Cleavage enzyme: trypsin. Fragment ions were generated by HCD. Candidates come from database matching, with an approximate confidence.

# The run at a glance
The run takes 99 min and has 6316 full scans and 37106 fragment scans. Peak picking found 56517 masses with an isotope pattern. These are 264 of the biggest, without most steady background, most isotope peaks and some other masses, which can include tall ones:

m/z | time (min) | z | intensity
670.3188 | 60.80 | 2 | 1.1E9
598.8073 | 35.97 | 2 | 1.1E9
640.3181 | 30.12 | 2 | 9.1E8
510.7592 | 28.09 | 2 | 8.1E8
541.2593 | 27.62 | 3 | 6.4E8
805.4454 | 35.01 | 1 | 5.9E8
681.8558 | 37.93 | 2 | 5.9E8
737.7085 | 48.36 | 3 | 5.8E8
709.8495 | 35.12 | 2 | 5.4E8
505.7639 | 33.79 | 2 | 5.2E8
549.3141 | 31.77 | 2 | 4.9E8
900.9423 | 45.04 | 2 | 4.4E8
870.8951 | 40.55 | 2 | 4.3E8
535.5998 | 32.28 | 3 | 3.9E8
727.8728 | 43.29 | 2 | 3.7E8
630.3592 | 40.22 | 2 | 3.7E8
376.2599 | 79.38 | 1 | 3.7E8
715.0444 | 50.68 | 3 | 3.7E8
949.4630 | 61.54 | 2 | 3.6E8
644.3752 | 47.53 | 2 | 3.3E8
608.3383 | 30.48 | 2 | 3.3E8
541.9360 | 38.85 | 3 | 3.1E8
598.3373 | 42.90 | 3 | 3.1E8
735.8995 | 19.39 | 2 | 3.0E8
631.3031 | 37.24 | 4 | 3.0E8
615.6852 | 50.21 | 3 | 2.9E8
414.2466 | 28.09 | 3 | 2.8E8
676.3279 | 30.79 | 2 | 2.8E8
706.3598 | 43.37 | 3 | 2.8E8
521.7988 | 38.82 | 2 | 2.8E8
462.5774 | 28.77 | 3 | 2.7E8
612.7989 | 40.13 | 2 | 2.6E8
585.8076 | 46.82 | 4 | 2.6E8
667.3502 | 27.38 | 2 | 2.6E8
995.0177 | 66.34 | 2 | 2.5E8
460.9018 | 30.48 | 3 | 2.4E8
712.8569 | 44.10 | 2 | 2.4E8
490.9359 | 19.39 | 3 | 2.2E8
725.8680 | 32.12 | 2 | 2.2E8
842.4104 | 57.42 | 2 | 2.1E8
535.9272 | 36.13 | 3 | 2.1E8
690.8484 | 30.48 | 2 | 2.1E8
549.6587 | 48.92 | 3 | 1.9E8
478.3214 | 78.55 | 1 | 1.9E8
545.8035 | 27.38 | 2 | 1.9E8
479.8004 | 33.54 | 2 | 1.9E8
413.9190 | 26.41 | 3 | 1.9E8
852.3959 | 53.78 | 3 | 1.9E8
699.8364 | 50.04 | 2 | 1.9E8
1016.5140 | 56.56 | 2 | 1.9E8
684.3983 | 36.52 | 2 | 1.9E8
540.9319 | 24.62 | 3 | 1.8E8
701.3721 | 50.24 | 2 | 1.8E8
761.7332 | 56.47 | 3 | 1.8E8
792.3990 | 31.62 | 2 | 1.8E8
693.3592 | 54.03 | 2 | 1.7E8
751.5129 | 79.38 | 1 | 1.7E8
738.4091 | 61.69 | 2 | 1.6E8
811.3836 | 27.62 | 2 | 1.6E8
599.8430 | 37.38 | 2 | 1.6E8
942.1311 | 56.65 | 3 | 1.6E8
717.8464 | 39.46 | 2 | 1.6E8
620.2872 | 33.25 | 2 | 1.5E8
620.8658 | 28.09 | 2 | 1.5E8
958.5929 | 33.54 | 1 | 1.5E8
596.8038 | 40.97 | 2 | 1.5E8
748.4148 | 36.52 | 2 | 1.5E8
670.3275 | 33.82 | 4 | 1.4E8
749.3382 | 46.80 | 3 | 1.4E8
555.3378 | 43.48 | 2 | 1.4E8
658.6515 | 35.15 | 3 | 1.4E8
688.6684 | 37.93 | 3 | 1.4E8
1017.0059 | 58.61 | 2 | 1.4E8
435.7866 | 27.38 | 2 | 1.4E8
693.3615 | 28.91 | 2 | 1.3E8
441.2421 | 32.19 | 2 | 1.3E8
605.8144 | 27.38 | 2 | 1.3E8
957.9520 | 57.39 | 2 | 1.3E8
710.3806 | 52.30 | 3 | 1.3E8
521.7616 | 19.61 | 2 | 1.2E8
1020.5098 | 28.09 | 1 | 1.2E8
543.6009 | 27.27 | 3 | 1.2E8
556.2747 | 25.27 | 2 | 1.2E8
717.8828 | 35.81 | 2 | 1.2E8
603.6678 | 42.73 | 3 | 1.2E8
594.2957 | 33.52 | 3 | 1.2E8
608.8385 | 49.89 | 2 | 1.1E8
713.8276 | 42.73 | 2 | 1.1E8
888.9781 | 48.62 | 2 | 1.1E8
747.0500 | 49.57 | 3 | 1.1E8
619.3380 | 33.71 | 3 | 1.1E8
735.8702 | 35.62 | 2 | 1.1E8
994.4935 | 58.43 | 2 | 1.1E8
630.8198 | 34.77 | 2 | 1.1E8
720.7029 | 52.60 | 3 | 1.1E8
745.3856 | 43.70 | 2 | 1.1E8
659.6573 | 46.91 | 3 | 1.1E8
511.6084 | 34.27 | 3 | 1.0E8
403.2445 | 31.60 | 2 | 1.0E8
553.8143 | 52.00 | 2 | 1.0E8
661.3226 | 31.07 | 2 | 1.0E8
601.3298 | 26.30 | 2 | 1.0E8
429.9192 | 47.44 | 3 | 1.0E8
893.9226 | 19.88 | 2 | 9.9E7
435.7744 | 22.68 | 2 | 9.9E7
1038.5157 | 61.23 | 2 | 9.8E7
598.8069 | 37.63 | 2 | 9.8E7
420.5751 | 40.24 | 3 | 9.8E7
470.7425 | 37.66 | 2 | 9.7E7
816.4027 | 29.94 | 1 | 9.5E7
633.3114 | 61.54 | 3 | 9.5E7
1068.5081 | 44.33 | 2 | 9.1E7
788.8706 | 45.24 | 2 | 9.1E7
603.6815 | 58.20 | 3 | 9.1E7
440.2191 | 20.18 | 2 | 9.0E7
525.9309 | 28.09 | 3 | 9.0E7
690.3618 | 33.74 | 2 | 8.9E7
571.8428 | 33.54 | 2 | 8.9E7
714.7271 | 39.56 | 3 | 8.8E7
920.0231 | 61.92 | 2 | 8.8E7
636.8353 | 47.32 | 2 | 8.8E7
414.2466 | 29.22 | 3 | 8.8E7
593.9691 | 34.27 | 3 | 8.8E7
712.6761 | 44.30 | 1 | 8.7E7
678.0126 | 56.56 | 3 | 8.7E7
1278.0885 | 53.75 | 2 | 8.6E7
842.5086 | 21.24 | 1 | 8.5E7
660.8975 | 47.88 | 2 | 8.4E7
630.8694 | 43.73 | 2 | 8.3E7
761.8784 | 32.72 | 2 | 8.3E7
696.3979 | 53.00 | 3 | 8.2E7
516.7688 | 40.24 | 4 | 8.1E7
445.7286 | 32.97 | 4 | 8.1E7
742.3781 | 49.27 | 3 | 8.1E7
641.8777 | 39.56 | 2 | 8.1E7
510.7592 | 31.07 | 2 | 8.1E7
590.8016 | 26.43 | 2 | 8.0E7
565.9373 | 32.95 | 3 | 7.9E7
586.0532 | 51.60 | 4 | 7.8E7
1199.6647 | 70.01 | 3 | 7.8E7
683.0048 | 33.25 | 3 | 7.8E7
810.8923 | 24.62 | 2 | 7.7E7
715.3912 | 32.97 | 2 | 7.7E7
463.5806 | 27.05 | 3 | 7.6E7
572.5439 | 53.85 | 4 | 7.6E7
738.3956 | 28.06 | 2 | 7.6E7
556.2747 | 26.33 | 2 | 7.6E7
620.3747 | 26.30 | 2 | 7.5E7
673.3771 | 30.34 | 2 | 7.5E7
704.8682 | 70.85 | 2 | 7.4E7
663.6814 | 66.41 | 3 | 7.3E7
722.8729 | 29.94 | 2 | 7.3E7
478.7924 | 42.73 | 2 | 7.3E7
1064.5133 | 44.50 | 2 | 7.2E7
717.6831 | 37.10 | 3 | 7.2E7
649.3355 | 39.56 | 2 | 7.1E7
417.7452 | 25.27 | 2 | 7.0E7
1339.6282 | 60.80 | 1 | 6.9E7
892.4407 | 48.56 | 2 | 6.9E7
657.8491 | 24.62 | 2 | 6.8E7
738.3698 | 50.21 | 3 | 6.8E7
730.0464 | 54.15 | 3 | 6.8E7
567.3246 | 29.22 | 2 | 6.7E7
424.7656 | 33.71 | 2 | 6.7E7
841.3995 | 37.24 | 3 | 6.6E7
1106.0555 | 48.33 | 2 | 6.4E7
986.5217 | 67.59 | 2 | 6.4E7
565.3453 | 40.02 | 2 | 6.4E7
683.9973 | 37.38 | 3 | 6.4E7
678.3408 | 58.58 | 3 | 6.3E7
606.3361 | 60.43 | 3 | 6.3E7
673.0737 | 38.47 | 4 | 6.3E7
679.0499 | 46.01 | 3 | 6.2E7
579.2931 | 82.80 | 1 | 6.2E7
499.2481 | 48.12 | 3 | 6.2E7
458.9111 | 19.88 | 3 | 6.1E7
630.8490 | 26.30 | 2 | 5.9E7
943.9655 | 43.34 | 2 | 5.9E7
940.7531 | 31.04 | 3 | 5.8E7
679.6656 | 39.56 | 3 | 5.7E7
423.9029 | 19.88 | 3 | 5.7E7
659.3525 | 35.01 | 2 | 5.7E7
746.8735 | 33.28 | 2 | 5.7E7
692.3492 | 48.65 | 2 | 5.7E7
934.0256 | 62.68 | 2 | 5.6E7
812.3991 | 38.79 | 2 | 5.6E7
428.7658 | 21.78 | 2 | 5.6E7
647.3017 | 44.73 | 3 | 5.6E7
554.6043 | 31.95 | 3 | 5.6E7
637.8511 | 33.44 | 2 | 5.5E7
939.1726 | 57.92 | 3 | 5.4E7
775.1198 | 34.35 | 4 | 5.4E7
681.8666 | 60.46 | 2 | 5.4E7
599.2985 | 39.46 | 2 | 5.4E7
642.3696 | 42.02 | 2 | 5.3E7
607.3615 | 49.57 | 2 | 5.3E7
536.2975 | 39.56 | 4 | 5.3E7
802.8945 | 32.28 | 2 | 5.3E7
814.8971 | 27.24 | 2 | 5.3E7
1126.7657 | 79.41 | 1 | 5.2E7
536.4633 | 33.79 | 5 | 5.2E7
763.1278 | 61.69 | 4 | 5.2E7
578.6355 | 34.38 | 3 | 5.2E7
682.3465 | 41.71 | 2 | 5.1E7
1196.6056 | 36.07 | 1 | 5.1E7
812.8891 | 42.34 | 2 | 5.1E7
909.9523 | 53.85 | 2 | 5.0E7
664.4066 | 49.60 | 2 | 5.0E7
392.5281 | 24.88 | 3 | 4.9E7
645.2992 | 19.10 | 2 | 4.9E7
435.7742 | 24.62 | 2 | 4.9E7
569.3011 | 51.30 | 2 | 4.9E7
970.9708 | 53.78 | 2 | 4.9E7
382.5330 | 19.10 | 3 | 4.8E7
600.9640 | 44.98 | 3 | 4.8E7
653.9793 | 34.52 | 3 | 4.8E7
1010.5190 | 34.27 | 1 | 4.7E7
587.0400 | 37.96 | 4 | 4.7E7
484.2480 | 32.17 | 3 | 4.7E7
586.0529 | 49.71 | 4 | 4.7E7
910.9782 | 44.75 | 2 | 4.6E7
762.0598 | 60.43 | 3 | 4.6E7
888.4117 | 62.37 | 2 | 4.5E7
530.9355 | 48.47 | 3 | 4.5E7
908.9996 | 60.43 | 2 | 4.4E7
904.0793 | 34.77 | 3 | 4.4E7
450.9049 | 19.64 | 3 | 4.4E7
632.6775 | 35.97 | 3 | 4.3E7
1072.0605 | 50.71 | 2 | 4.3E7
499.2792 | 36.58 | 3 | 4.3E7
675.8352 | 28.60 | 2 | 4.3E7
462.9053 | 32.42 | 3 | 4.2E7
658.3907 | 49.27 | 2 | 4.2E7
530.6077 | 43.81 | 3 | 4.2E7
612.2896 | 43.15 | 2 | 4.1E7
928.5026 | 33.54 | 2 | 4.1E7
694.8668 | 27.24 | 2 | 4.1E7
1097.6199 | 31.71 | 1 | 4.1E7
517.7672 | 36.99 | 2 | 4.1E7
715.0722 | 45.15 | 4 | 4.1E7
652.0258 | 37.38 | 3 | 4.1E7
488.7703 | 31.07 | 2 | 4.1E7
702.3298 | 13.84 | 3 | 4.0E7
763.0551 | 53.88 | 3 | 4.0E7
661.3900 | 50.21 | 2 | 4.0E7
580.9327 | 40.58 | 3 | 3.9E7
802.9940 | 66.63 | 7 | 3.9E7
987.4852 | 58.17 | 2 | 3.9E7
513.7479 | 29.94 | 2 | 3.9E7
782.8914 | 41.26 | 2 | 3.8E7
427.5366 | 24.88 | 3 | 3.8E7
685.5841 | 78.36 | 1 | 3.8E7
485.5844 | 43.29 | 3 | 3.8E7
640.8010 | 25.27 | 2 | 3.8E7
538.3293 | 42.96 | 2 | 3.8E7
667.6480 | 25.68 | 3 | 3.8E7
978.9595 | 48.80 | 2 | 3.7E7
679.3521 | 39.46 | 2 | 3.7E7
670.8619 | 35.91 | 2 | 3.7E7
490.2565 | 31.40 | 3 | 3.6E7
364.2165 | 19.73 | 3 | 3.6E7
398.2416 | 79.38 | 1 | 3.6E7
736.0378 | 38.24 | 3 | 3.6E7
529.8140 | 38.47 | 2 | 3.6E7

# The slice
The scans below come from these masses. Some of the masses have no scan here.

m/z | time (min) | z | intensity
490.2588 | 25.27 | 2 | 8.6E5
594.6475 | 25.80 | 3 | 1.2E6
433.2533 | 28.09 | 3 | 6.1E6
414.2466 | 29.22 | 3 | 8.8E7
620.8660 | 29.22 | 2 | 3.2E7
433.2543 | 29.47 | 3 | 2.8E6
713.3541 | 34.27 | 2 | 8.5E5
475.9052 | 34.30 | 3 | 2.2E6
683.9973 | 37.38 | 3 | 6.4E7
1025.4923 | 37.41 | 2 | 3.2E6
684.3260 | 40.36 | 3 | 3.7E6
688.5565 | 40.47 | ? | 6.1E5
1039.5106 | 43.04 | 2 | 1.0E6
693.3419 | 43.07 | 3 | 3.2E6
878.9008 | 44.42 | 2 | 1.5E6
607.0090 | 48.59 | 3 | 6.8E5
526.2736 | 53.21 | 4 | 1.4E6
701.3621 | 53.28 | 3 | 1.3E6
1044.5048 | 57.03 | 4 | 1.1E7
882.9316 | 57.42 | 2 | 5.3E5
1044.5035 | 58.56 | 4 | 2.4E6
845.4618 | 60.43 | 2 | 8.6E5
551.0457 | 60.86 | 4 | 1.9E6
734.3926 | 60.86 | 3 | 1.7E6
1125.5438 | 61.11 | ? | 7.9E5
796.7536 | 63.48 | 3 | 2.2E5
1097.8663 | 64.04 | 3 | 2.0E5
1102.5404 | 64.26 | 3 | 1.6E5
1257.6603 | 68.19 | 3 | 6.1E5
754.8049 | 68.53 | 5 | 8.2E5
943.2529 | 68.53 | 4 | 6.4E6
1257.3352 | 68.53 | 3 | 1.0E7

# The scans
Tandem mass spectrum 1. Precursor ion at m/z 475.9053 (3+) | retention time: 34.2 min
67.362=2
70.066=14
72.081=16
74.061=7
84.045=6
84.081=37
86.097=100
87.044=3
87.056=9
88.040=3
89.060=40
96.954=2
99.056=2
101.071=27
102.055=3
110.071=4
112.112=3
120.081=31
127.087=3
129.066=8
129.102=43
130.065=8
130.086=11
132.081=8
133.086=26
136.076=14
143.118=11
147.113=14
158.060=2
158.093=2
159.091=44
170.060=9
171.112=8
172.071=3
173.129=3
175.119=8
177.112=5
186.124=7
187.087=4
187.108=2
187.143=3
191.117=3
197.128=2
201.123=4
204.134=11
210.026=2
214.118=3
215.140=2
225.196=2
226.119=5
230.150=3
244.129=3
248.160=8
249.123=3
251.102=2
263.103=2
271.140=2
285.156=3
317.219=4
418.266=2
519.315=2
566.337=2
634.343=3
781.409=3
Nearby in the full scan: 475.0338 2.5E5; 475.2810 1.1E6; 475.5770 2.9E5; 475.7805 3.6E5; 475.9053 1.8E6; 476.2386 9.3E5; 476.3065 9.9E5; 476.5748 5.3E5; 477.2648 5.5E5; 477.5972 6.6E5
Shortlist:
#1 GAWSDKFDASLTK (confident, 98%)
Explained peaks: 74.061 (y1(2+)) | 84.081 (immonium K-17) | 86.097 (immonium L/I) | 88.040 (immonium D) | 101.071 (a2) | 120.081 (immonium F) | 129.066 (b2) | 129.102 (y1-18) | 130.086 (y1-17) | 147.113 (y1) | 159.091 (immonium W) | 173.129 (internal SL-28) | 187.143 (internal LT-28) | 197.128 (internal LT-18) | 201.123 (internal SL) | 215.140 (internal LT) | 230.150 (y2-18) | 244.129 (internal DK) | 248.160 (y2) | 263.103 (internal FD) | 519.315 (y5) | 634.343 (y6) | 781.409 (y7)

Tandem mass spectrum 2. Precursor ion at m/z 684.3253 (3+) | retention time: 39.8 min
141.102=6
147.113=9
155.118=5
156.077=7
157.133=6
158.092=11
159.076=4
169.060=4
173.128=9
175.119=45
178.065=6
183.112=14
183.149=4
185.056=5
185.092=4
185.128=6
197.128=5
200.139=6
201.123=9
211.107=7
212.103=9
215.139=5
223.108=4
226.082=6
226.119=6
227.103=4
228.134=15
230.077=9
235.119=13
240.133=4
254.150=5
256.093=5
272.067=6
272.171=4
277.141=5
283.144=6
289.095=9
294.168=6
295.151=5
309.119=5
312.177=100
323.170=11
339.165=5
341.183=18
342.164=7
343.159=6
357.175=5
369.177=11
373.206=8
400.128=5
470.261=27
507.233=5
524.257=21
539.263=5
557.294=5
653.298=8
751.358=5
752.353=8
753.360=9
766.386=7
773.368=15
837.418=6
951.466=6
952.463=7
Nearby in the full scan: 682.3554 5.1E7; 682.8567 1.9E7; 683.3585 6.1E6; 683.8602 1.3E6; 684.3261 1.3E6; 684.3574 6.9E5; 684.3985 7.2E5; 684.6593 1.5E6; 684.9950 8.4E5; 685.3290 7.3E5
Shortlist:
#1 LNQ(+0.98)C(+57.02)QLDNINALEPDHR (tentative, 50%)
#2 LNQC(+57.02)QLDN(+0.98)INALEPDHR (doubtful, 25%)
#3 LNQC(+57.02)Q(+0.98)LDNINALEPDHR (doubtful, 15%)
#4 LNQC(+57.02)QLDNIN(+0.98)ALEPDHR (doubtful, 5%)
The doubt is over which residue is modified.
Explained peaks, taking the likeliest candidate: 157.133 (internal AL-28) | 158.092 (y1-17) | 175.119 (y1) | 185.128 (internal AL) | 200.139 (a2) | 211.107 (b2-17) | 227.103 (internal EP) | 228.134 (b2) | 230.077 (internal DN) | 289.095 (internal C(+57.02)Q) | 294.168 (y2-18) | 295.151 (y2-17) | 312.177 (y2) | 339.165 (b3-18) | 343.159 (internal LDN) | 357.175 (b3) | 507.233 (y4-17) | 524.257 (y4) | 653.298 (y5) | 766.386 (y6) | 837.418 (y7) | 951.466 (y8) | 952.463 (y8 isotope)

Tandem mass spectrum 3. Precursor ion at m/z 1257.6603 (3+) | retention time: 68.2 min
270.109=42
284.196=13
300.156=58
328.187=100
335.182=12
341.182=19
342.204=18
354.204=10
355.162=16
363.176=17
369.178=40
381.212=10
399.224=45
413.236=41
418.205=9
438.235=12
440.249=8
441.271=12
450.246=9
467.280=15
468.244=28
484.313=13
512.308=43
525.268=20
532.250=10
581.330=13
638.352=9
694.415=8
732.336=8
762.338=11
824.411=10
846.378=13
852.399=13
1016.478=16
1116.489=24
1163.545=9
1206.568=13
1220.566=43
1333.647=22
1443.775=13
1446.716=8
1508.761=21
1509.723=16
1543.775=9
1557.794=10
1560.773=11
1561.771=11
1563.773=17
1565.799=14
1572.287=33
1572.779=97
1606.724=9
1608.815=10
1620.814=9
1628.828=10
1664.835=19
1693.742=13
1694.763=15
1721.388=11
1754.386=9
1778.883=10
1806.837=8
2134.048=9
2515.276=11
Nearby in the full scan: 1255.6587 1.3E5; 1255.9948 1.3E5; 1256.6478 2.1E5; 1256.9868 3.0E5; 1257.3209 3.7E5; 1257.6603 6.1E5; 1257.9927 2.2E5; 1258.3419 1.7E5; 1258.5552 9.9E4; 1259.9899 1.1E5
Shortlist:
#1 LSPGDVVIIPAGHPVAITASSN(+0.98)LNLLGFGINAENNER (tentative, 45%)
#2 LSPGDVVIIPAGHPVAITASSNLN(+0.98)LLGFGINAENNER (doubtful, 20%)
The doubt is over which residue is modified.
Explained peaks, taking the likeliest candidate: 418.205 (y3) | 532.250 (y4) | 732.336 (y6) | 846.378 (y7) | 1016.478 (y9) | 1163.545 (y10) | 1220.566 (y11) | 1333.647 (y12) | 1446.716 (y13) | 1560.773 (y14) | 1561.771 (y14 isotope) | 2515.276 (y24)

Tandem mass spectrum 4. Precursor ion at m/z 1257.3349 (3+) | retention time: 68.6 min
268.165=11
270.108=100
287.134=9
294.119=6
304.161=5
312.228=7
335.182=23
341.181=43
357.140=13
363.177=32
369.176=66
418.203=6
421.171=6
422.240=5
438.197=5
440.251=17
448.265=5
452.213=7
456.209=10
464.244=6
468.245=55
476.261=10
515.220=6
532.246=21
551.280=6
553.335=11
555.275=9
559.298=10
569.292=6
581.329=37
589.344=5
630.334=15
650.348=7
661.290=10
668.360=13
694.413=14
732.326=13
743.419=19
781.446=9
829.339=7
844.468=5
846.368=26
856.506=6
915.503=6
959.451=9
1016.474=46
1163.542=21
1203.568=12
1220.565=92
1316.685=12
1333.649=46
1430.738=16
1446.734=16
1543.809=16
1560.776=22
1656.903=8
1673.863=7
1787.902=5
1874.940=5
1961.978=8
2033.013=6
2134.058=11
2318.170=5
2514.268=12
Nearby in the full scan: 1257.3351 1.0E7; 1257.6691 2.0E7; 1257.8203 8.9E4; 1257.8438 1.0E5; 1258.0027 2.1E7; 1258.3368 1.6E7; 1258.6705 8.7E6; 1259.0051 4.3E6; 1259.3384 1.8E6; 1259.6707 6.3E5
Shortlist:
#1 LSPGDVVIIPAGHPVAITASSNLNLLGFGINAENNER (confident, 99%)
Explained peaks: 268.165 (internal PVA) | 270.108 (internal PGD) | 287.134 (y2-17) | 304.161 (y2) | 312.228 (internal VVI) | 357.140 (internal SPGD) | 363.177 (internal PAGH) | 369.176 (internal PGDV) | 418.203 (y3) | 452.213 (b5-18) | 468.245 (internal PGDVV) | 515.220 (y4-17) | 532.246 (y4) | 551.280 (b6-18) | 553.335 (internal PVAITA) | 559.298 (internal PAGHPV) | 569.292 (b6) | 581.329 (internal PGDVVI) | 650.348 (b7-18) | 661.290 (y5) | 668.360 (b7) | 732.326 (y6) | 781.446 (b8) | 829.339 (y7-17) | 846.368 (y7) | 959.451 (y8) | 1016.474 (y9) | 1163.542 (y10) | 1220.565 (y11) | 1333.649 (y12) | 1446.734 (y13) | 1560.776 (y14) | 1673.863 (y15) | 1787.902 (y16) | 1874.940 (y17) | 1961.978 (y18) | 2033.013 (y19) | 2134.058 (y20) | 2318.170 (y22)

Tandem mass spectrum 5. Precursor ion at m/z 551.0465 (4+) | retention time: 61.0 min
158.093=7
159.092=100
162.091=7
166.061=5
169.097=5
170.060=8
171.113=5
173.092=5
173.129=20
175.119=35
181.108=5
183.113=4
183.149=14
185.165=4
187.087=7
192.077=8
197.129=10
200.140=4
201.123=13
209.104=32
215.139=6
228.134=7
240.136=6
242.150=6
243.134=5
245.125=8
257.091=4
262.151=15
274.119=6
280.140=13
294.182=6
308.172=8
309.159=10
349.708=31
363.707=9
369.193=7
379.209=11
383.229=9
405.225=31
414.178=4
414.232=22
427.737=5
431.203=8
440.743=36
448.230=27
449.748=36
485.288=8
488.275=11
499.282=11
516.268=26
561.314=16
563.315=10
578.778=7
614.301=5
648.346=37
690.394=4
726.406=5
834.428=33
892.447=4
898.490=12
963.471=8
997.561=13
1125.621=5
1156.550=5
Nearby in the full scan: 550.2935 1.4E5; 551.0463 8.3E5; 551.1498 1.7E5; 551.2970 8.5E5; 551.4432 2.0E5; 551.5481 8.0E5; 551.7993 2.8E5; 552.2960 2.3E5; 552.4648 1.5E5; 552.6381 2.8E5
Shortlist:
#1 AHAVHPITAVQLEWSLWSR (confident, 98%)
Explained peaks: 158.093 (y1-17) | 159.092 (immonium W) | 171.113 (internal AV) | 173.092 (internal TA) | 173.129 (internal SL-28) | 175.119 (y1) | 181.108 (a2) | 183.113 (internal SL-18) | 197.129 (internal IT-18) | 200.140 (internal VQ-28) | 201.123 (internal SL) | 209.104 (b2) | 215.139 (internal IT) | 228.134 (internal VQ) | 242.150 (internal QL) | 243.134 (internal LE) | 245.125 (y2-17) | 262.151 (y2) | 274.119 (internal WS) | 280.140 (b3) | 308.172 (internal HAV) | 363.707 (b7(2+)) | 379.209 (b4) | 383.229 (internal PITA) | 405.225 (b8-18(2+)) | 414.232 (b8(2+)) | 431.203 (y3-17) | 440.743 (b9-18(2+)) | 448.230 (y3) | 449.748 (b9(2+)) | 488.275 (a5) | 499.282 (b10(2+)) | 516.268 (b5) | 561.314 (y4) | 563.315 (b11(2+)) | 648.346 (y5) | 726.406 (b7) | 834.428 (y6) | 898.490 (b9) | 963.471 (y7) | 997.561 (b10) | 1125.621 (b11)

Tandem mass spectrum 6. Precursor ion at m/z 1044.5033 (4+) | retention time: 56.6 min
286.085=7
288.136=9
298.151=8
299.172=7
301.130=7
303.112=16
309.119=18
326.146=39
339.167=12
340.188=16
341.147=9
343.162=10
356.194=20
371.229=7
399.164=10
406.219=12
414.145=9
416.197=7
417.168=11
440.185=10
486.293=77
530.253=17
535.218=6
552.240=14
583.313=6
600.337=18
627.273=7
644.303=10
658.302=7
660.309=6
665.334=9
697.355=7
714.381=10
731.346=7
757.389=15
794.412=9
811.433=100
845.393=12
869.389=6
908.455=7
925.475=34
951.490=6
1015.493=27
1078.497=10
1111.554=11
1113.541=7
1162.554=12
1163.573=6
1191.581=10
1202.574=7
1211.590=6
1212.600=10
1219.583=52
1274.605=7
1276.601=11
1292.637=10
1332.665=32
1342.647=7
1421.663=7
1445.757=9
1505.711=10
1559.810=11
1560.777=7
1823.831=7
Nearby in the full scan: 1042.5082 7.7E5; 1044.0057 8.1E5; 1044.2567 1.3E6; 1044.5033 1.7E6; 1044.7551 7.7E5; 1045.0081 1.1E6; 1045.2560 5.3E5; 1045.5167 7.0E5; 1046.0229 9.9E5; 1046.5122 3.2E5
Shortlist:
#1 LNQC(+57.02)QLDNINALEPDH(+15.99)RVESEAGLTETWNPNNPELK (doubtful, 30%)
Explained peaks: 288.136 (internal TW) | 299.172 (internal INA) | 301.130 (internal WN) | 326.146 (internal NPN) | 339.167 (b3-17) | 340.188 (internal LEP) | 341.147 (internal NPE) | 343.162 (internal LDN) | 356.194 (b3) | 371.229 (y3-18) | 406.219 (y7(2+)) | 486.293 (y4) | 552.240 (internal PNNPE) | 583.313 (y5-17) | 600.337 (y5) | 697.355 (y6-17) | 714.381 (y6) | 794.412 (y7-17) | 811.433 (y7) | 908.455 (y8-17) | 925.475 (y8) | 1111.554 (y9) | 1212.600 (y10) | 1276.601 (y22(2+))

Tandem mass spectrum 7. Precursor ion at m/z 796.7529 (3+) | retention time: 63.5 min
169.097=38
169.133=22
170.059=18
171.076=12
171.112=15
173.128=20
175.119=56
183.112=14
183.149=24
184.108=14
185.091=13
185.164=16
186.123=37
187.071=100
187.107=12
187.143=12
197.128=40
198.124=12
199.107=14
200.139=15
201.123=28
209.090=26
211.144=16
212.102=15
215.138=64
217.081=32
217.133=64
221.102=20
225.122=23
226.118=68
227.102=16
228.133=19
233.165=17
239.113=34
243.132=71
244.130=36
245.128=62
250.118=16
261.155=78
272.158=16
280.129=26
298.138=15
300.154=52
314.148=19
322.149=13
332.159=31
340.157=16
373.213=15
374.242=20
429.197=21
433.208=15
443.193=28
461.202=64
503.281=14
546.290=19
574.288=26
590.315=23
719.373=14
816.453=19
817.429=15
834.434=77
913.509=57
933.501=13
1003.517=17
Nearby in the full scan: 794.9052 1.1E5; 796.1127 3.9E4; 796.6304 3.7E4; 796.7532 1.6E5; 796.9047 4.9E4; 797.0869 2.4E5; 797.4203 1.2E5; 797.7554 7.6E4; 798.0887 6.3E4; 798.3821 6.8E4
Shortlist: no peptide assigned

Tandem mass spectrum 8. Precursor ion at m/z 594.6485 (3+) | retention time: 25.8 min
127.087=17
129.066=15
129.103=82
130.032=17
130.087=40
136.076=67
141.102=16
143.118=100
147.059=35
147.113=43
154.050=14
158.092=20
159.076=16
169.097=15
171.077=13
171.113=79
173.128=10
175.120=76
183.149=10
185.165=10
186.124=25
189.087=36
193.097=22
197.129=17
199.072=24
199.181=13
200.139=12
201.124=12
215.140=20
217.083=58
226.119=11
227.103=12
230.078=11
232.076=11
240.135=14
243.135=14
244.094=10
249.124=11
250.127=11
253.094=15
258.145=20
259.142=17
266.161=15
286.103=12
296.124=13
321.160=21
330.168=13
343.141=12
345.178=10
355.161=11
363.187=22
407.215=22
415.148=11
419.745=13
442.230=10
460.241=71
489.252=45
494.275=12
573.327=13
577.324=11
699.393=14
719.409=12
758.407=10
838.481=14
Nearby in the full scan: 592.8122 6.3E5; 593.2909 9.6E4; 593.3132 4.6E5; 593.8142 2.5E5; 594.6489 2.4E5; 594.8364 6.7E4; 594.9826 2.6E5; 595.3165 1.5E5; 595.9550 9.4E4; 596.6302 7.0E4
Shortlist:
#1 VASESELLDHKLPSEK (fairly confident, 90%)
Explained peaks: 129.103 (y1-18) | 130.087 (y1-17) | 143.118 (a2) | 147.113 (y1) | 171.113 (b2) | 240.135 (b3-18) | 258.145 (b3) | 330.168 (internal SEL) | 345.178 (y3-18) | 363.187 (y3) | 419.745 (y7(2+)) | 442.230 (y4-18) | 460.241 (y4) | 494.275 (internal LDHK) | 573.327 (y5) | 838.481 (y7)

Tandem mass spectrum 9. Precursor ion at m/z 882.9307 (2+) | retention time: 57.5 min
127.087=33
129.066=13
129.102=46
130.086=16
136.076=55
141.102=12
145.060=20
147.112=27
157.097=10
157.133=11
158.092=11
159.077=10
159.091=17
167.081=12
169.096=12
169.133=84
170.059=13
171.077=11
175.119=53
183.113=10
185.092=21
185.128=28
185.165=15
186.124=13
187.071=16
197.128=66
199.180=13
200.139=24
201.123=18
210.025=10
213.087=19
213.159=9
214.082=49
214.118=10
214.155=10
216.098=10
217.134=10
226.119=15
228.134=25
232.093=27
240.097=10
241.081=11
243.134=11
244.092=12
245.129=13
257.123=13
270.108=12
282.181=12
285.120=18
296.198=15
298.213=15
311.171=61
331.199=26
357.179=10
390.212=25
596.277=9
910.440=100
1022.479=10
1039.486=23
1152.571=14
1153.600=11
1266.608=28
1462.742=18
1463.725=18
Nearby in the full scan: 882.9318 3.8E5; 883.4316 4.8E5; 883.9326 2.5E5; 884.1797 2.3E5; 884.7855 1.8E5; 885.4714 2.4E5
Shortlist:
#1 SGSAPVNLEPFFESAGR (confident, 99%)
Explained peaks: 145.060 (b2) | 158.092 (y1-17) | 175.119 (y1) | 214.082 (b3-18) | 216.098 (internal GSA) | 232.093 (b3) | 285.120 (b4-18) | 311.171 (internal PVN) | 357.179 (internal NLE) | 390.212 (y4) | 596.277 (b7-17) | 910.440 (y8) | 1039.486 (y9) | 1152.571 (y10) | 1266.608 (y11) | 1462.742 (y13)

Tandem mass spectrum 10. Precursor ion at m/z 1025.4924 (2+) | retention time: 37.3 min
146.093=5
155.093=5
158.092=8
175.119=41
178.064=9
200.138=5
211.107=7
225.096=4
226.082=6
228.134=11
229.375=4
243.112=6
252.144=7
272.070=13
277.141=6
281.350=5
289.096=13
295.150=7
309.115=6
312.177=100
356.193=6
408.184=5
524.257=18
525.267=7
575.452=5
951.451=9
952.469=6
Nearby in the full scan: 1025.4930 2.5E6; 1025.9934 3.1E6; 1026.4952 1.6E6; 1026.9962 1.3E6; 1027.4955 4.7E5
Shortlist:
#1 LNQC(+57.02)QLDNINALEPDHR (fairly confident, 90%)
Explained peaks: 158.092 (y1-17) | 175.119 (y1) | 200.138 (a2) | 211.107 (b2-17) | 228.134 (b2) | 289.096 (internal QC(+57.02)) | 295.150 (y2-17) | 312.177 (y2) | 356.193 (b3) | 524.257 (y4)

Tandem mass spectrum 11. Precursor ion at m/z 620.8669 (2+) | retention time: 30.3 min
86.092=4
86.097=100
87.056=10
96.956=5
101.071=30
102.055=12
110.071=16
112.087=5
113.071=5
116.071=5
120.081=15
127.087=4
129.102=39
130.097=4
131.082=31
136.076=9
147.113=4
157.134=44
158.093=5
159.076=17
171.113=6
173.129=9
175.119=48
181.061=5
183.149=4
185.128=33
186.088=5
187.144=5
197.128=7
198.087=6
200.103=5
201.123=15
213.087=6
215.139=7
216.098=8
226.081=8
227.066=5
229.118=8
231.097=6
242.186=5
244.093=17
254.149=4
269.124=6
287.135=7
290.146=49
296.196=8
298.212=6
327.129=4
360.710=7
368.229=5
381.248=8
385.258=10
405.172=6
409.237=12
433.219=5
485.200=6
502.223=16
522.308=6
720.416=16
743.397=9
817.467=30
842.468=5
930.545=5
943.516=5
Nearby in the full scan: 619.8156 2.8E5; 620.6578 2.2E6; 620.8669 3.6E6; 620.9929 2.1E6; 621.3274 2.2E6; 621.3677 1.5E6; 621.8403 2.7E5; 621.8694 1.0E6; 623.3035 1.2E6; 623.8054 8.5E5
Shortlist:
#1 AILTVLKPDDR (confident, 99%)
Explained peaks: 86.097 (immonium L/I) | 112.087 (immonium R-17) | 157.134 (a2) | 158.093 (y1-17) | 173.129 (internal TV-28) | 175.119 (y1) | 185.128 (b2) | 187.144 (internal LT-28) | 197.128 (internal LT-18) | 201.123 (internal TV) | 213.087 (internal PD) | 215.139 (internal LT) | 242.186 (internal LK) | 290.146 (y2) | 298.212 (b3) | 381.248 (b4-18) | 405.172 (y3) | 485.200 (y4-17) | 502.223 (y4) | 743.397 (y6) | 842.468 (y7) | 943.516 (y8)

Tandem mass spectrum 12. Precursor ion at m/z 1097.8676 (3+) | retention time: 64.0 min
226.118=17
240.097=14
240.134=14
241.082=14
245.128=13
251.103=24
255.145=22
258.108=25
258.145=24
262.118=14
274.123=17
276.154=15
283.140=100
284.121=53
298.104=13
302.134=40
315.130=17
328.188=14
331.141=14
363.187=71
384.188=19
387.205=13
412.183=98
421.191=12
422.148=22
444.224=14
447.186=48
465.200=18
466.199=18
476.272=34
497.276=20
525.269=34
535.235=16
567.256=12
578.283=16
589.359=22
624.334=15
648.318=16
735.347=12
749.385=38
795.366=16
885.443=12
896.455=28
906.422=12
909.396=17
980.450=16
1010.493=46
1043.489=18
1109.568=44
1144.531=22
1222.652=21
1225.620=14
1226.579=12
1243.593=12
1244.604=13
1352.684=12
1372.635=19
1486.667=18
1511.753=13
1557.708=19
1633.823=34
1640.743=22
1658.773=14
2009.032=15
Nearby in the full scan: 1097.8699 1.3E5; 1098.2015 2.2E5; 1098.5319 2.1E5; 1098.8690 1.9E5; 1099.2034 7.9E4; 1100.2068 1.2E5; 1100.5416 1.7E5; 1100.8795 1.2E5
Shortlist:
#1 DVSYIAQEHTVENATPGQEIVNFC(+57.02)LLSEK (confident, 99%)
Explained peaks: 240.097 (internal QE-18) | 251.103 (internal SY) | 258.108 (internal QE) | 258.145 (y2-18) | 262.118 (internal NF) | 274.123 (internal C(+57.02)L) | 276.154 (y2) | 283.140 (internal PGQ) | 284.121 (b3-18) | 302.134 (b3) | 315.130 (internal ENA) | 363.187 (y3) | 384.188 (internal NATP) | 387.205 (internal C(+57.02)LL) | 412.183 (internal PGQE) | 421.191 (internal FC(+57.02)L) | 422.148 (internal NFC(+57.02)) | 447.186 (b4-18) | 465.200 (b4) | 476.272 (y4) | 525.269 (internal PGQEI) | 535.235 (internal NFC(+57.02)L) | 578.283 (b5) | 589.359 (y5) | 624.334 (internal PGQEIV) | 749.385 (y6) | 896.455 (y7) | 906.422 (b8) | 1010.493 (y8) | 1043.489 (b9) | 1109.568 (y9) | 1144.531 (b10) | 1222.652 (y10) | 1226.579 (b11-17) | 1243.593 (b11) | 1244.604 (b11 isotope) | 1372.635 (b12) | 1486.667 (b13) | 1557.708 (b14) | 1633.823 (y14) | 1640.743 (b15-18) | 1658.773 (b15)

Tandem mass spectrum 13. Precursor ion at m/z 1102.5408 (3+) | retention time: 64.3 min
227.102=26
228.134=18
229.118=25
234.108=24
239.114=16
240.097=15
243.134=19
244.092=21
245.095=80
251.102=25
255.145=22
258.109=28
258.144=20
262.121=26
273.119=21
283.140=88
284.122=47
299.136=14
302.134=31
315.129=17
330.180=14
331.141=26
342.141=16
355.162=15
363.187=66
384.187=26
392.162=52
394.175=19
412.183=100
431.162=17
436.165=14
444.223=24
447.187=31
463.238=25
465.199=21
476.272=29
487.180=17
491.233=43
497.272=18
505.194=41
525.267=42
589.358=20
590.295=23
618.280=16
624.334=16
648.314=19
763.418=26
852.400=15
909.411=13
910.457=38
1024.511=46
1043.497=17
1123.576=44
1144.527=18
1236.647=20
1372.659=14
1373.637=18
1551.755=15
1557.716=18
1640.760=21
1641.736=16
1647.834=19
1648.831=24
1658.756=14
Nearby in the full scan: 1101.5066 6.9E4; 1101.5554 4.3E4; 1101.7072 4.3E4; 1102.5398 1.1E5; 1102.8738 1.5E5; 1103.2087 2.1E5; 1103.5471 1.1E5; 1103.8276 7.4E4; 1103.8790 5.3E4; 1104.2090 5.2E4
Compared with scan 12, this peptide measures about 14.02 Da heavier. Recurring here: that scan's b9, b10, b12, b14, b15, y3, y4 and y5. Shifted by that mass: scan 12's y7 to 910.457, y8 to 1024.511, y9 to 1123.576, y10 to 1236.647, y14 to 1647.834.
Shortlist:
#1 DVSYIAQEHTVENATPGQEIVNFC(+71.04)LLSEK (leaning, 75%)
Explained peaks: 258.144 (y2-18) | 283.140 (internal PGQ) | 284.122 (b3-18) | 302.134 (b3) | 315.129 (internal ENA) | 363.187 (y3) | 384.187 (internal NATP) | 412.183 (internal PGQE) | 436.165 (internal NFC(+71.04)) | 447.187 (b4-18) | 465.199 (b4) | 476.272 (y4) | 525.267 (internal PGQEI) | 589.358 (y5) | 624.334 (internal PGQEIV) | 910.457 (y7) | 1024.511 (y8) | 1043.497 (b9) | 1123.576 (y9) | 1144.527 (b10) | 1236.647 (y10) | 1372.659 (b12) | 1557.716 (b14) | 1640.760 (b15-18) | 1641.736 (b15-17) | 1647.834 (y14) | 1648.831 (y14 isotope) | 1658.756 (b15)

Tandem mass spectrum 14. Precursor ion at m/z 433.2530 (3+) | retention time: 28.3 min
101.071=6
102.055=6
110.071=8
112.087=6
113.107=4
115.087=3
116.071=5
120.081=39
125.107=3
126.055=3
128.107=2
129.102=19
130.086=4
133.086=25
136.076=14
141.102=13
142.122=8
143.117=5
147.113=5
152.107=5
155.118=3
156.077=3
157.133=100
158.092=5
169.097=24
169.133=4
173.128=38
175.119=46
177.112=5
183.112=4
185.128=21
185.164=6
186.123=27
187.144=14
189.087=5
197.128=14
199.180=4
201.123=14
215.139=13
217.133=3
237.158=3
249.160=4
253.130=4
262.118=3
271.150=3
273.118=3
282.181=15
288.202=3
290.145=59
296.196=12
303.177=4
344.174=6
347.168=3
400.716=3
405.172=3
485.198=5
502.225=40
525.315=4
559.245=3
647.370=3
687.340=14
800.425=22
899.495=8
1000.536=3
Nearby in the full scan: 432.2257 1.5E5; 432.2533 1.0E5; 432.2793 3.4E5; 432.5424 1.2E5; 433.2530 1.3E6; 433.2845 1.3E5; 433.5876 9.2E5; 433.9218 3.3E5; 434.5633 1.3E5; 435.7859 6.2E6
Relative to scan 11, the neutral mass is about 57.02 Da heavier. Recurring here: scan 11's b2, y1, y2, y3 and y4. Moved by the same mass: scan 11's y6 to 800.425, y7 to 899.495, y8 to 1000.536.
Shortlist:
#1 AILTVLK(+57.02)PDDR (leaning, 75%)
Explained peaks: 112.087 (immonium R-17) | 157.133 (a2) | 158.092 (y1-17) | 173.128 (internal TV-28) | 175.119 (y1) | 183.112 (internal TV-18) | 185.128 (b2) | 187.144 (internal LT-28) | 197.128 (internal LT-18) | 201.123 (internal TV) | 215.139 (internal LT) | 273.118 (y2-17) | 290.145 (y2) | 344.174 (y5(2+)) | 400.716 (y6(2+)) | 405.172 (y3) | 485.198 (y4-17) | 502.225 (y4) | 687.340 (y5) | 800.425 (y6) | 899.495 (y7) | 1000.536 (y8)

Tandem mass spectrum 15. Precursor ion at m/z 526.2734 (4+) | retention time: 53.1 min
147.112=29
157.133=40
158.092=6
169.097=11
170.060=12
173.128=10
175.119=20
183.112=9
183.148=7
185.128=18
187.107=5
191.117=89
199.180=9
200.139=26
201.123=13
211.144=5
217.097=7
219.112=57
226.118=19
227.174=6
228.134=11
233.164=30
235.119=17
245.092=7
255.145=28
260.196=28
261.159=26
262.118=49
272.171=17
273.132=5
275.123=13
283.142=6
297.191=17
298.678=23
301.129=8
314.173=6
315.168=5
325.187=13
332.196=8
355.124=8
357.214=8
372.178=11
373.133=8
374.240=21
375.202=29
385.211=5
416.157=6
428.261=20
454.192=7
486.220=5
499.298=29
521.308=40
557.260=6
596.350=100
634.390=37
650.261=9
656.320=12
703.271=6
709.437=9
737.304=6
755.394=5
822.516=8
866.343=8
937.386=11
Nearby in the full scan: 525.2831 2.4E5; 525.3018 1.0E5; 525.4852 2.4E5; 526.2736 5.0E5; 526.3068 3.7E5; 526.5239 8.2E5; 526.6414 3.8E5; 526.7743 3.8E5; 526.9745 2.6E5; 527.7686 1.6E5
Shortlist:
#1 AFLSPHHYDSEAILFNIK (fairly confident, 90%)
Explained peaks: 147.112 (y1) | 191.117 (a2) | 219.112 (b2) | 260.196 (y2) | 261.159 (y4(2+)) | 314.173 (internal EAI) | 332.196 (b3) | 357.214 (y3-17) | 372.178 (internal PHH) | 374.240 (y3) | 375.202 (internal LFN) | 416.157 (internal HYD) | 521.308 (y4) | 634.390 (y5) | 737.304 (internal PHHYDS)

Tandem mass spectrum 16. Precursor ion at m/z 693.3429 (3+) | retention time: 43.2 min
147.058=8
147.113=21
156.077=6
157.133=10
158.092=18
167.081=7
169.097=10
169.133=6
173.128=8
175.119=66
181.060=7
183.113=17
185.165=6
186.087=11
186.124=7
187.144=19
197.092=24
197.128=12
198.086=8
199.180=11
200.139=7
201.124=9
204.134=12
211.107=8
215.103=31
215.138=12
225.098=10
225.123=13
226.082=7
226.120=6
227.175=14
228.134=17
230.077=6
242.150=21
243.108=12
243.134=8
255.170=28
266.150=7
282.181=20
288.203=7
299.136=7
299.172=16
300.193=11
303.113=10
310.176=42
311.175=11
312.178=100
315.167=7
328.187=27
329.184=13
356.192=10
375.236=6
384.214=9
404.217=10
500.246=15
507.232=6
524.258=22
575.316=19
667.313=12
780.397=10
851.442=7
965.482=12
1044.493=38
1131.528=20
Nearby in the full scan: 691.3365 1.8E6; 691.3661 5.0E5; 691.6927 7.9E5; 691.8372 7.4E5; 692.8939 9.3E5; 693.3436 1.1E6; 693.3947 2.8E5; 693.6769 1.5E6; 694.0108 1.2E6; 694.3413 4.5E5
Shortlist:
#1 (+42.01)-ATLIAPSNHSPQEDAESLR (fairly confident, 90%)
Explained peaks: 158.092 (y1-17) | 175.119 (y1) | 197.092 (b2-18) | 215.103 (b2) | 282.181 (internal IAP) | 288.203 (y2) | 299.136 (internal PSN) | 300.193 (a3) | 310.176 (b3-18) | 328.187 (b3) | 375.236 (y3) | 575.316 (y5) | 1044.493 (y9) | 1131.528 (y10)

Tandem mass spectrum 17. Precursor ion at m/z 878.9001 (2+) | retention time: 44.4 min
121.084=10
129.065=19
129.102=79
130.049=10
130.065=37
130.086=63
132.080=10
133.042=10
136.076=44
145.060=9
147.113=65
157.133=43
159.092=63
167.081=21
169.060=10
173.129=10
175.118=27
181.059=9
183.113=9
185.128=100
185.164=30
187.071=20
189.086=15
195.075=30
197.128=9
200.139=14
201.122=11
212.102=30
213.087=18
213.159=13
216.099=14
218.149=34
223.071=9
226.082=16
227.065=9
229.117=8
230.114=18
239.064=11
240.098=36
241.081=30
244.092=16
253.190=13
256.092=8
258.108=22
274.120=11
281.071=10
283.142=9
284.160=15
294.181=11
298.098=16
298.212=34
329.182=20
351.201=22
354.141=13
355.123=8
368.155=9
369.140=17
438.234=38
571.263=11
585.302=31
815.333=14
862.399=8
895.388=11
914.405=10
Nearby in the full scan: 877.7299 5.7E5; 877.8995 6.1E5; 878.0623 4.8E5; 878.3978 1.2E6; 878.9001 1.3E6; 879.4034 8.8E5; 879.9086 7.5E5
Shortlist:
#1 TSLC(+57.02)HTDVYFWEAK (leaning, 65%)
Explained peaks: 129.102 (y1-18) | 130.086 (y1-17) | 133.042 (immonium C(cam)) | 136.076 (immonium Y) | 147.113 (y1) | 159.092 (immonium W) | 189.086 (b2) | 200.139 (y2-18) | 201.122 (y2-17) | 218.149 (y2) | 284.160 (b3-18) | 329.182 (y3-18) | 354.141 (internal HTD) | 571.263 (y9-17(2+)) | 815.333 (b7) | 914.405 (b8)

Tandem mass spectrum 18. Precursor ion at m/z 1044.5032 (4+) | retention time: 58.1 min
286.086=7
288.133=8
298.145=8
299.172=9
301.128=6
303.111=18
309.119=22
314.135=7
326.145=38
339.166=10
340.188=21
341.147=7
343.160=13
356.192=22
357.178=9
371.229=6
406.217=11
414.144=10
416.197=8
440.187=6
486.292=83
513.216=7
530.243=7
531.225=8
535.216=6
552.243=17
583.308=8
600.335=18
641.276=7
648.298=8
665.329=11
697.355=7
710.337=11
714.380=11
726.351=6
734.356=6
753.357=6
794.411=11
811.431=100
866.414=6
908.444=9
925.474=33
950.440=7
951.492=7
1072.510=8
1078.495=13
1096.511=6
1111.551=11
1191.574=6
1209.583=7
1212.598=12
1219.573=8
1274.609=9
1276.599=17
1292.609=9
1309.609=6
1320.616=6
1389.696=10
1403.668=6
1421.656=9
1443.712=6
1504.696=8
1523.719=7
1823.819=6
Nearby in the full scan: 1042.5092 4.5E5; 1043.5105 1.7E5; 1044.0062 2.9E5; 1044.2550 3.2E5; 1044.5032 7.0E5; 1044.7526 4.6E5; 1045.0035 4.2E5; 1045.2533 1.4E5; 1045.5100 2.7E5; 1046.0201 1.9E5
Shortlist:
#1 LNQC(+57.02)QLDNINALEPDH(+15.99)RVESEAGLTETWNPNNPELK (doubtful, 30%)
Explained peaks: 288.133 (internal TW) | 299.172 (internal INA) | 301.128 (internal WN) | 326.145 (internal NPN) | 339.166 (b3-17) | 340.188 (internal LEP) | 341.147 (internal NPE) | 343.160 (internal LDN) | 356.192 (b3) | 357.178 (internal QLD) | 371.229 (y3-18) | 406.217 (y7(2+)) | 440.187 (internal NPNN) | 486.292 (y4) | 552.243 (internal PNNPE) | 583.308 (y5-17) | 600.335 (y5) | 665.329 (internal PNNPEL) | 697.355 (y6-17) | 714.380 (y6) | 794.411 (y7-17) | 811.431 (y7) | 908.444 (y8-17) | 925.474 (y8) | 1111.551 (y9) | 1212.598 (y10) | 1276.599 (y22(2+)) | 1523.719 (b27-18(2+))

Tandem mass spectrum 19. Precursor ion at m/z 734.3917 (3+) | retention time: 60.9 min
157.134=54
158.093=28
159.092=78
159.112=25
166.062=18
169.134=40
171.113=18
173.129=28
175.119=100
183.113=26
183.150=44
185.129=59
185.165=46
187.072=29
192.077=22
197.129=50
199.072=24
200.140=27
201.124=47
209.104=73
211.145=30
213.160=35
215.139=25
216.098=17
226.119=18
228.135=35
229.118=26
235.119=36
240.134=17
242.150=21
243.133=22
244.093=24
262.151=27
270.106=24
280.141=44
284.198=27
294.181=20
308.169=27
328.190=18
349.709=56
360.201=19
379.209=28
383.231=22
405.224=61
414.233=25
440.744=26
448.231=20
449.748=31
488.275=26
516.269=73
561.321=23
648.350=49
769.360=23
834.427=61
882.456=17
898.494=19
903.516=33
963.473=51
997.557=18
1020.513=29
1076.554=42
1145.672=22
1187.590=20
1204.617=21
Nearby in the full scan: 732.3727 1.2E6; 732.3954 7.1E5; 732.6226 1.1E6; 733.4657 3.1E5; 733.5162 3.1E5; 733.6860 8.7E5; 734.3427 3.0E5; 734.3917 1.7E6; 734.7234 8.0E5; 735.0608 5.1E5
Same neutral mass as scan 5, in a different charge state and at about the same time. Recurring here: scan 5's b10, y1, y2, y3, y4, y5, y6 and y7.
Shortlist:
#1 AHAVHPITAVQLEWSLWSR (confident, 98%)
Explained peaks: 158.093 (y1-17) | 159.092 (immonium W) | 171.113 (internal AV) | 173.129 (internal SL-28) | 175.119 (y1) | 183.113 (internal SL-18) | 183.150 (internal PI-28) | 197.129 (internal IT-18) | 200.140 (internal VQ-28) | 201.124 (internal SL) | 209.104 (b2) | 211.145 (internal PI) | 215.139 (internal IT) | 228.135 (internal VQ) | 235.119 (internal HP) | 242.150 (internal QL) | 243.133 (internal LE) | 262.151 (y2) | 280.141 (b3) | 379.209 (b4) | 383.231 (internal PITA) | 405.224 (b8-18(2+)) | 414.233 (b8(2+)) | 440.744 (b9-18(2+)) | 448.231 (y3) | 449.748 (b9(2+)) | 488.275 (a5) | 516.269 (b5) | 561.321 (y4) | 648.350 (y5) | 834.427 (y6) | 898.494 (b9) | 963.473 (y7) | 997.557 (b10) | 1076.554 (y8) | 1187.590 (y9-17) | 1204.617 (y9)

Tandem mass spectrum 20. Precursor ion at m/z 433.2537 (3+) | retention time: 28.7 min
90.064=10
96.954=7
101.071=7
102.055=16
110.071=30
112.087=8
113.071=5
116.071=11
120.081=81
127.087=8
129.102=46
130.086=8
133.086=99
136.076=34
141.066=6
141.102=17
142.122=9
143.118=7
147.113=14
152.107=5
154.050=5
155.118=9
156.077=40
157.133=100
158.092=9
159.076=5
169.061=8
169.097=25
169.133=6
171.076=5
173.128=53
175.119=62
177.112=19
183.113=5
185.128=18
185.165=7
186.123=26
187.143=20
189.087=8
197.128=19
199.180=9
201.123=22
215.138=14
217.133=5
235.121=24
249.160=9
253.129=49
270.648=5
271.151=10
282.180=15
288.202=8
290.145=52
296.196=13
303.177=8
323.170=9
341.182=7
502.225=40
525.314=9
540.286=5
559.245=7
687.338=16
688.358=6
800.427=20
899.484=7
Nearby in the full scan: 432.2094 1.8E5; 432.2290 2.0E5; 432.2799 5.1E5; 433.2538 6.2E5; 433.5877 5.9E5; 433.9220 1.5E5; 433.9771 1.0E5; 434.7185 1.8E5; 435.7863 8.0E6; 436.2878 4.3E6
Relative to scan 11, the neutral mass is about 57.02 Da heavier. The peaks in common include scan 11's b2, y1, y2 and y4. Shifted by that mass: scan 11's y6 to 800.427.
Shortlist:
#1 AILTVLK(+57.02)PDDR (leaning, 75%)
Explained peaks: 112.087 (immonium R-17) | 157.133 (a2) | 158.092 (y1-17) | 175.119 (y1) | 185.128 (b2) | 290.145 (y2) | 502.225 (y4) | 687.338 (y5) | 800.427 (y6)

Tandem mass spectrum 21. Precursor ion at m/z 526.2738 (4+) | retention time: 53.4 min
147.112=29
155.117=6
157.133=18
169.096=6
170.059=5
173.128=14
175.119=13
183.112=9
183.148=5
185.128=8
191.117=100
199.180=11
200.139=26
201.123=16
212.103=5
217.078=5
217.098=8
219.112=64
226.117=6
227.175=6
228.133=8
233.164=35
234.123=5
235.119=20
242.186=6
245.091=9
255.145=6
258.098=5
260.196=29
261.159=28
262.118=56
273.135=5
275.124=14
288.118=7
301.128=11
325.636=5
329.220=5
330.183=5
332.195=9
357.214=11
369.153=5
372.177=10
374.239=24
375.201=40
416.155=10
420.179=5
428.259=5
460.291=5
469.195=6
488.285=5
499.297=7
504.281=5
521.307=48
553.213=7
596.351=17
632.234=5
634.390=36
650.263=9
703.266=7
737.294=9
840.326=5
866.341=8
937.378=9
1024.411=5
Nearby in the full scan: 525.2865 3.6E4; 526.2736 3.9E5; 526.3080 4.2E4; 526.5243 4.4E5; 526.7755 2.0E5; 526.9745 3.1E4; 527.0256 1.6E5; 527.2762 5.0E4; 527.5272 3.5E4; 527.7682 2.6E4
The same precursor as scan 15 and at about the same time. Recurring here: scan 15's b2, b3, y1, y2, y3, y4, y4(2+) and y5.
Shortlist:
#1 AFLSPHHYDSEAILFNIK (fairly confident, 90%)
Explained peaks: 147.112 (y1) | 157.133 (internal AI-28) | 173.128 (internal LS-28) | 183.112 (internal LS-18) | 185.128 (internal AI) | 191.117 (a2) | 199.180 (internal IL-28) | 200.139 (internal NI-28) | 201.123 (internal LS) | 219.112 (b2) | 227.175 (internal IL) | 228.133 (internal NI) | 234.123 (internal FN-28) | 235.119 (internal PH) | 242.186 (y2-18) | 260.196 (y2) | 261.159 (y4(2+)) | 262.118 (internal FN) | 273.135 (internal HY-28) | 275.124 (internal HH) | 288.118 (internal SEA) | 301.128 (internal HY) | 332.195 (b3) | 357.214 (y3-17) | 372.177 (internal PHH) | 374.239 (y3) | 375.201 (internal LFN) | 416.155 (internal HYD) | 488.285 (internal ILFN) | 504.281 (y4-17) | 521.307 (y4) | 553.213 (internal HHYD) | 634.390 (y5) | 650.263 (internal PHHYD) | 737.294 (internal PHHYDS)

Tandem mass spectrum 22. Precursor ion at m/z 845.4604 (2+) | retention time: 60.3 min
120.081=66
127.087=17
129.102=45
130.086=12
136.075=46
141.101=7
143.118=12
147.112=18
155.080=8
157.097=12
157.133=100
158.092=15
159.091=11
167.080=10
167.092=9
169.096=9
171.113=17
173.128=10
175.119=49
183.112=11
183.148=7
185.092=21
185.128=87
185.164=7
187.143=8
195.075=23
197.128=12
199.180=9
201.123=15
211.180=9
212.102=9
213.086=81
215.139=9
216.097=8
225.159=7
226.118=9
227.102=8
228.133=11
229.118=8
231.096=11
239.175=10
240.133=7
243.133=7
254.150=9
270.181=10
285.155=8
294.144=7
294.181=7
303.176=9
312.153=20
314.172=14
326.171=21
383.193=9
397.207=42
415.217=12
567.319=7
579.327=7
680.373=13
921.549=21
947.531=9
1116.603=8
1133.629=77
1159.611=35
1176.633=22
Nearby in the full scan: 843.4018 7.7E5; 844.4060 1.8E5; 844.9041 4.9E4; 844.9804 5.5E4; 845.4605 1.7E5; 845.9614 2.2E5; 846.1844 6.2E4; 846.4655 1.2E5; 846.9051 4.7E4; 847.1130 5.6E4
Shortlist: unassigned

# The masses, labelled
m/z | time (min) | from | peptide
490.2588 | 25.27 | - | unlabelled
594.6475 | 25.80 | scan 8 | VASESELLDHKLPSEK
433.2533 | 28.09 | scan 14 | AILTVLK(+57.02)PDDR (uncertain)
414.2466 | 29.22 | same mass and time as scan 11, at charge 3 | AILTVLKPDDR
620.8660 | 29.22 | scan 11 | AILTVLKPDDR
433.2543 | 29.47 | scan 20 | AILTVLK(+57.02)PDDR (uncertain)
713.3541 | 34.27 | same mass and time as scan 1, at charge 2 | GAWSDKFDASLTK
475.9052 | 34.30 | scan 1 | GAWSDKFDASLTK
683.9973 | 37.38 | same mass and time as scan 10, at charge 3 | LNQC(+57.02)QLDNINALEPDHR
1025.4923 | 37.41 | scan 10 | LNQC(+57.02)QLDNINALEPDHR
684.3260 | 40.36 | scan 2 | LNQ(+0.98)C(+57.02)QLDNINALEPDHR (site uncertain)
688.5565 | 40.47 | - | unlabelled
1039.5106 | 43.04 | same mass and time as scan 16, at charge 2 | (+42.01)-ATLIAPSNHSPQEDAESLR
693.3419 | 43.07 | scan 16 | (+42.01)-ATLIAPSNHSPQEDAESLR
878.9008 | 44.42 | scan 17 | TSLC(+57.02)HTDVYFWEAK (uncertain)
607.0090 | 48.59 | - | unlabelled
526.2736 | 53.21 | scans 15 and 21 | AFLSPHHYDSEAILFNIK
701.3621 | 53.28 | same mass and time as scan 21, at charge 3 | AFLSPHHYDSEAILFNIK
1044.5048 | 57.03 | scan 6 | LNQC(+57.02)QLDNINALEPDH(+15.99)RVESEAGLTETWNPNNPELK (only a guess)
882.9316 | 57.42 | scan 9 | SGSAPVNLEPFFESAGR
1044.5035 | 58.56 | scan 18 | LNQC(+57.02)QLDNINALEPDH(+15.99)RVESEAGLTETWNPNNPELK (only a guess)
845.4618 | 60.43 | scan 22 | unlabelled
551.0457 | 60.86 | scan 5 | AHAVHPITAVQLEWSLWSR
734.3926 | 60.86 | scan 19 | AHAVHPITAVQLEWSLWSR
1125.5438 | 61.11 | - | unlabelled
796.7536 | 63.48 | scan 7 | unlabelled
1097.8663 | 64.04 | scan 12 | DVSYIAQEHTVENATPGQEIVNFC(+57.02)LLSEK
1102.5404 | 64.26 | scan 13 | DVSYIAQEHTVENATPGQEIVNFC(+71.04)LLSEK (uncertain)
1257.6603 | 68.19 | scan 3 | LSPGDVVIIPAGHPVAITASSN(+0.98)LNLLGFGINAENNER (only a guess)
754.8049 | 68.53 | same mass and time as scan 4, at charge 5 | LSPGDVVIIPAGHPVAITASSNLNLLGFGINAENNER
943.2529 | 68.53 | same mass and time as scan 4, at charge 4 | LSPGDVVIIPAGHPVAITASSNLNLLGFGINAENNER
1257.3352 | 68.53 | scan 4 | LSPGDVVIIPAGHPVAITASSNLNLLGFGINAENNER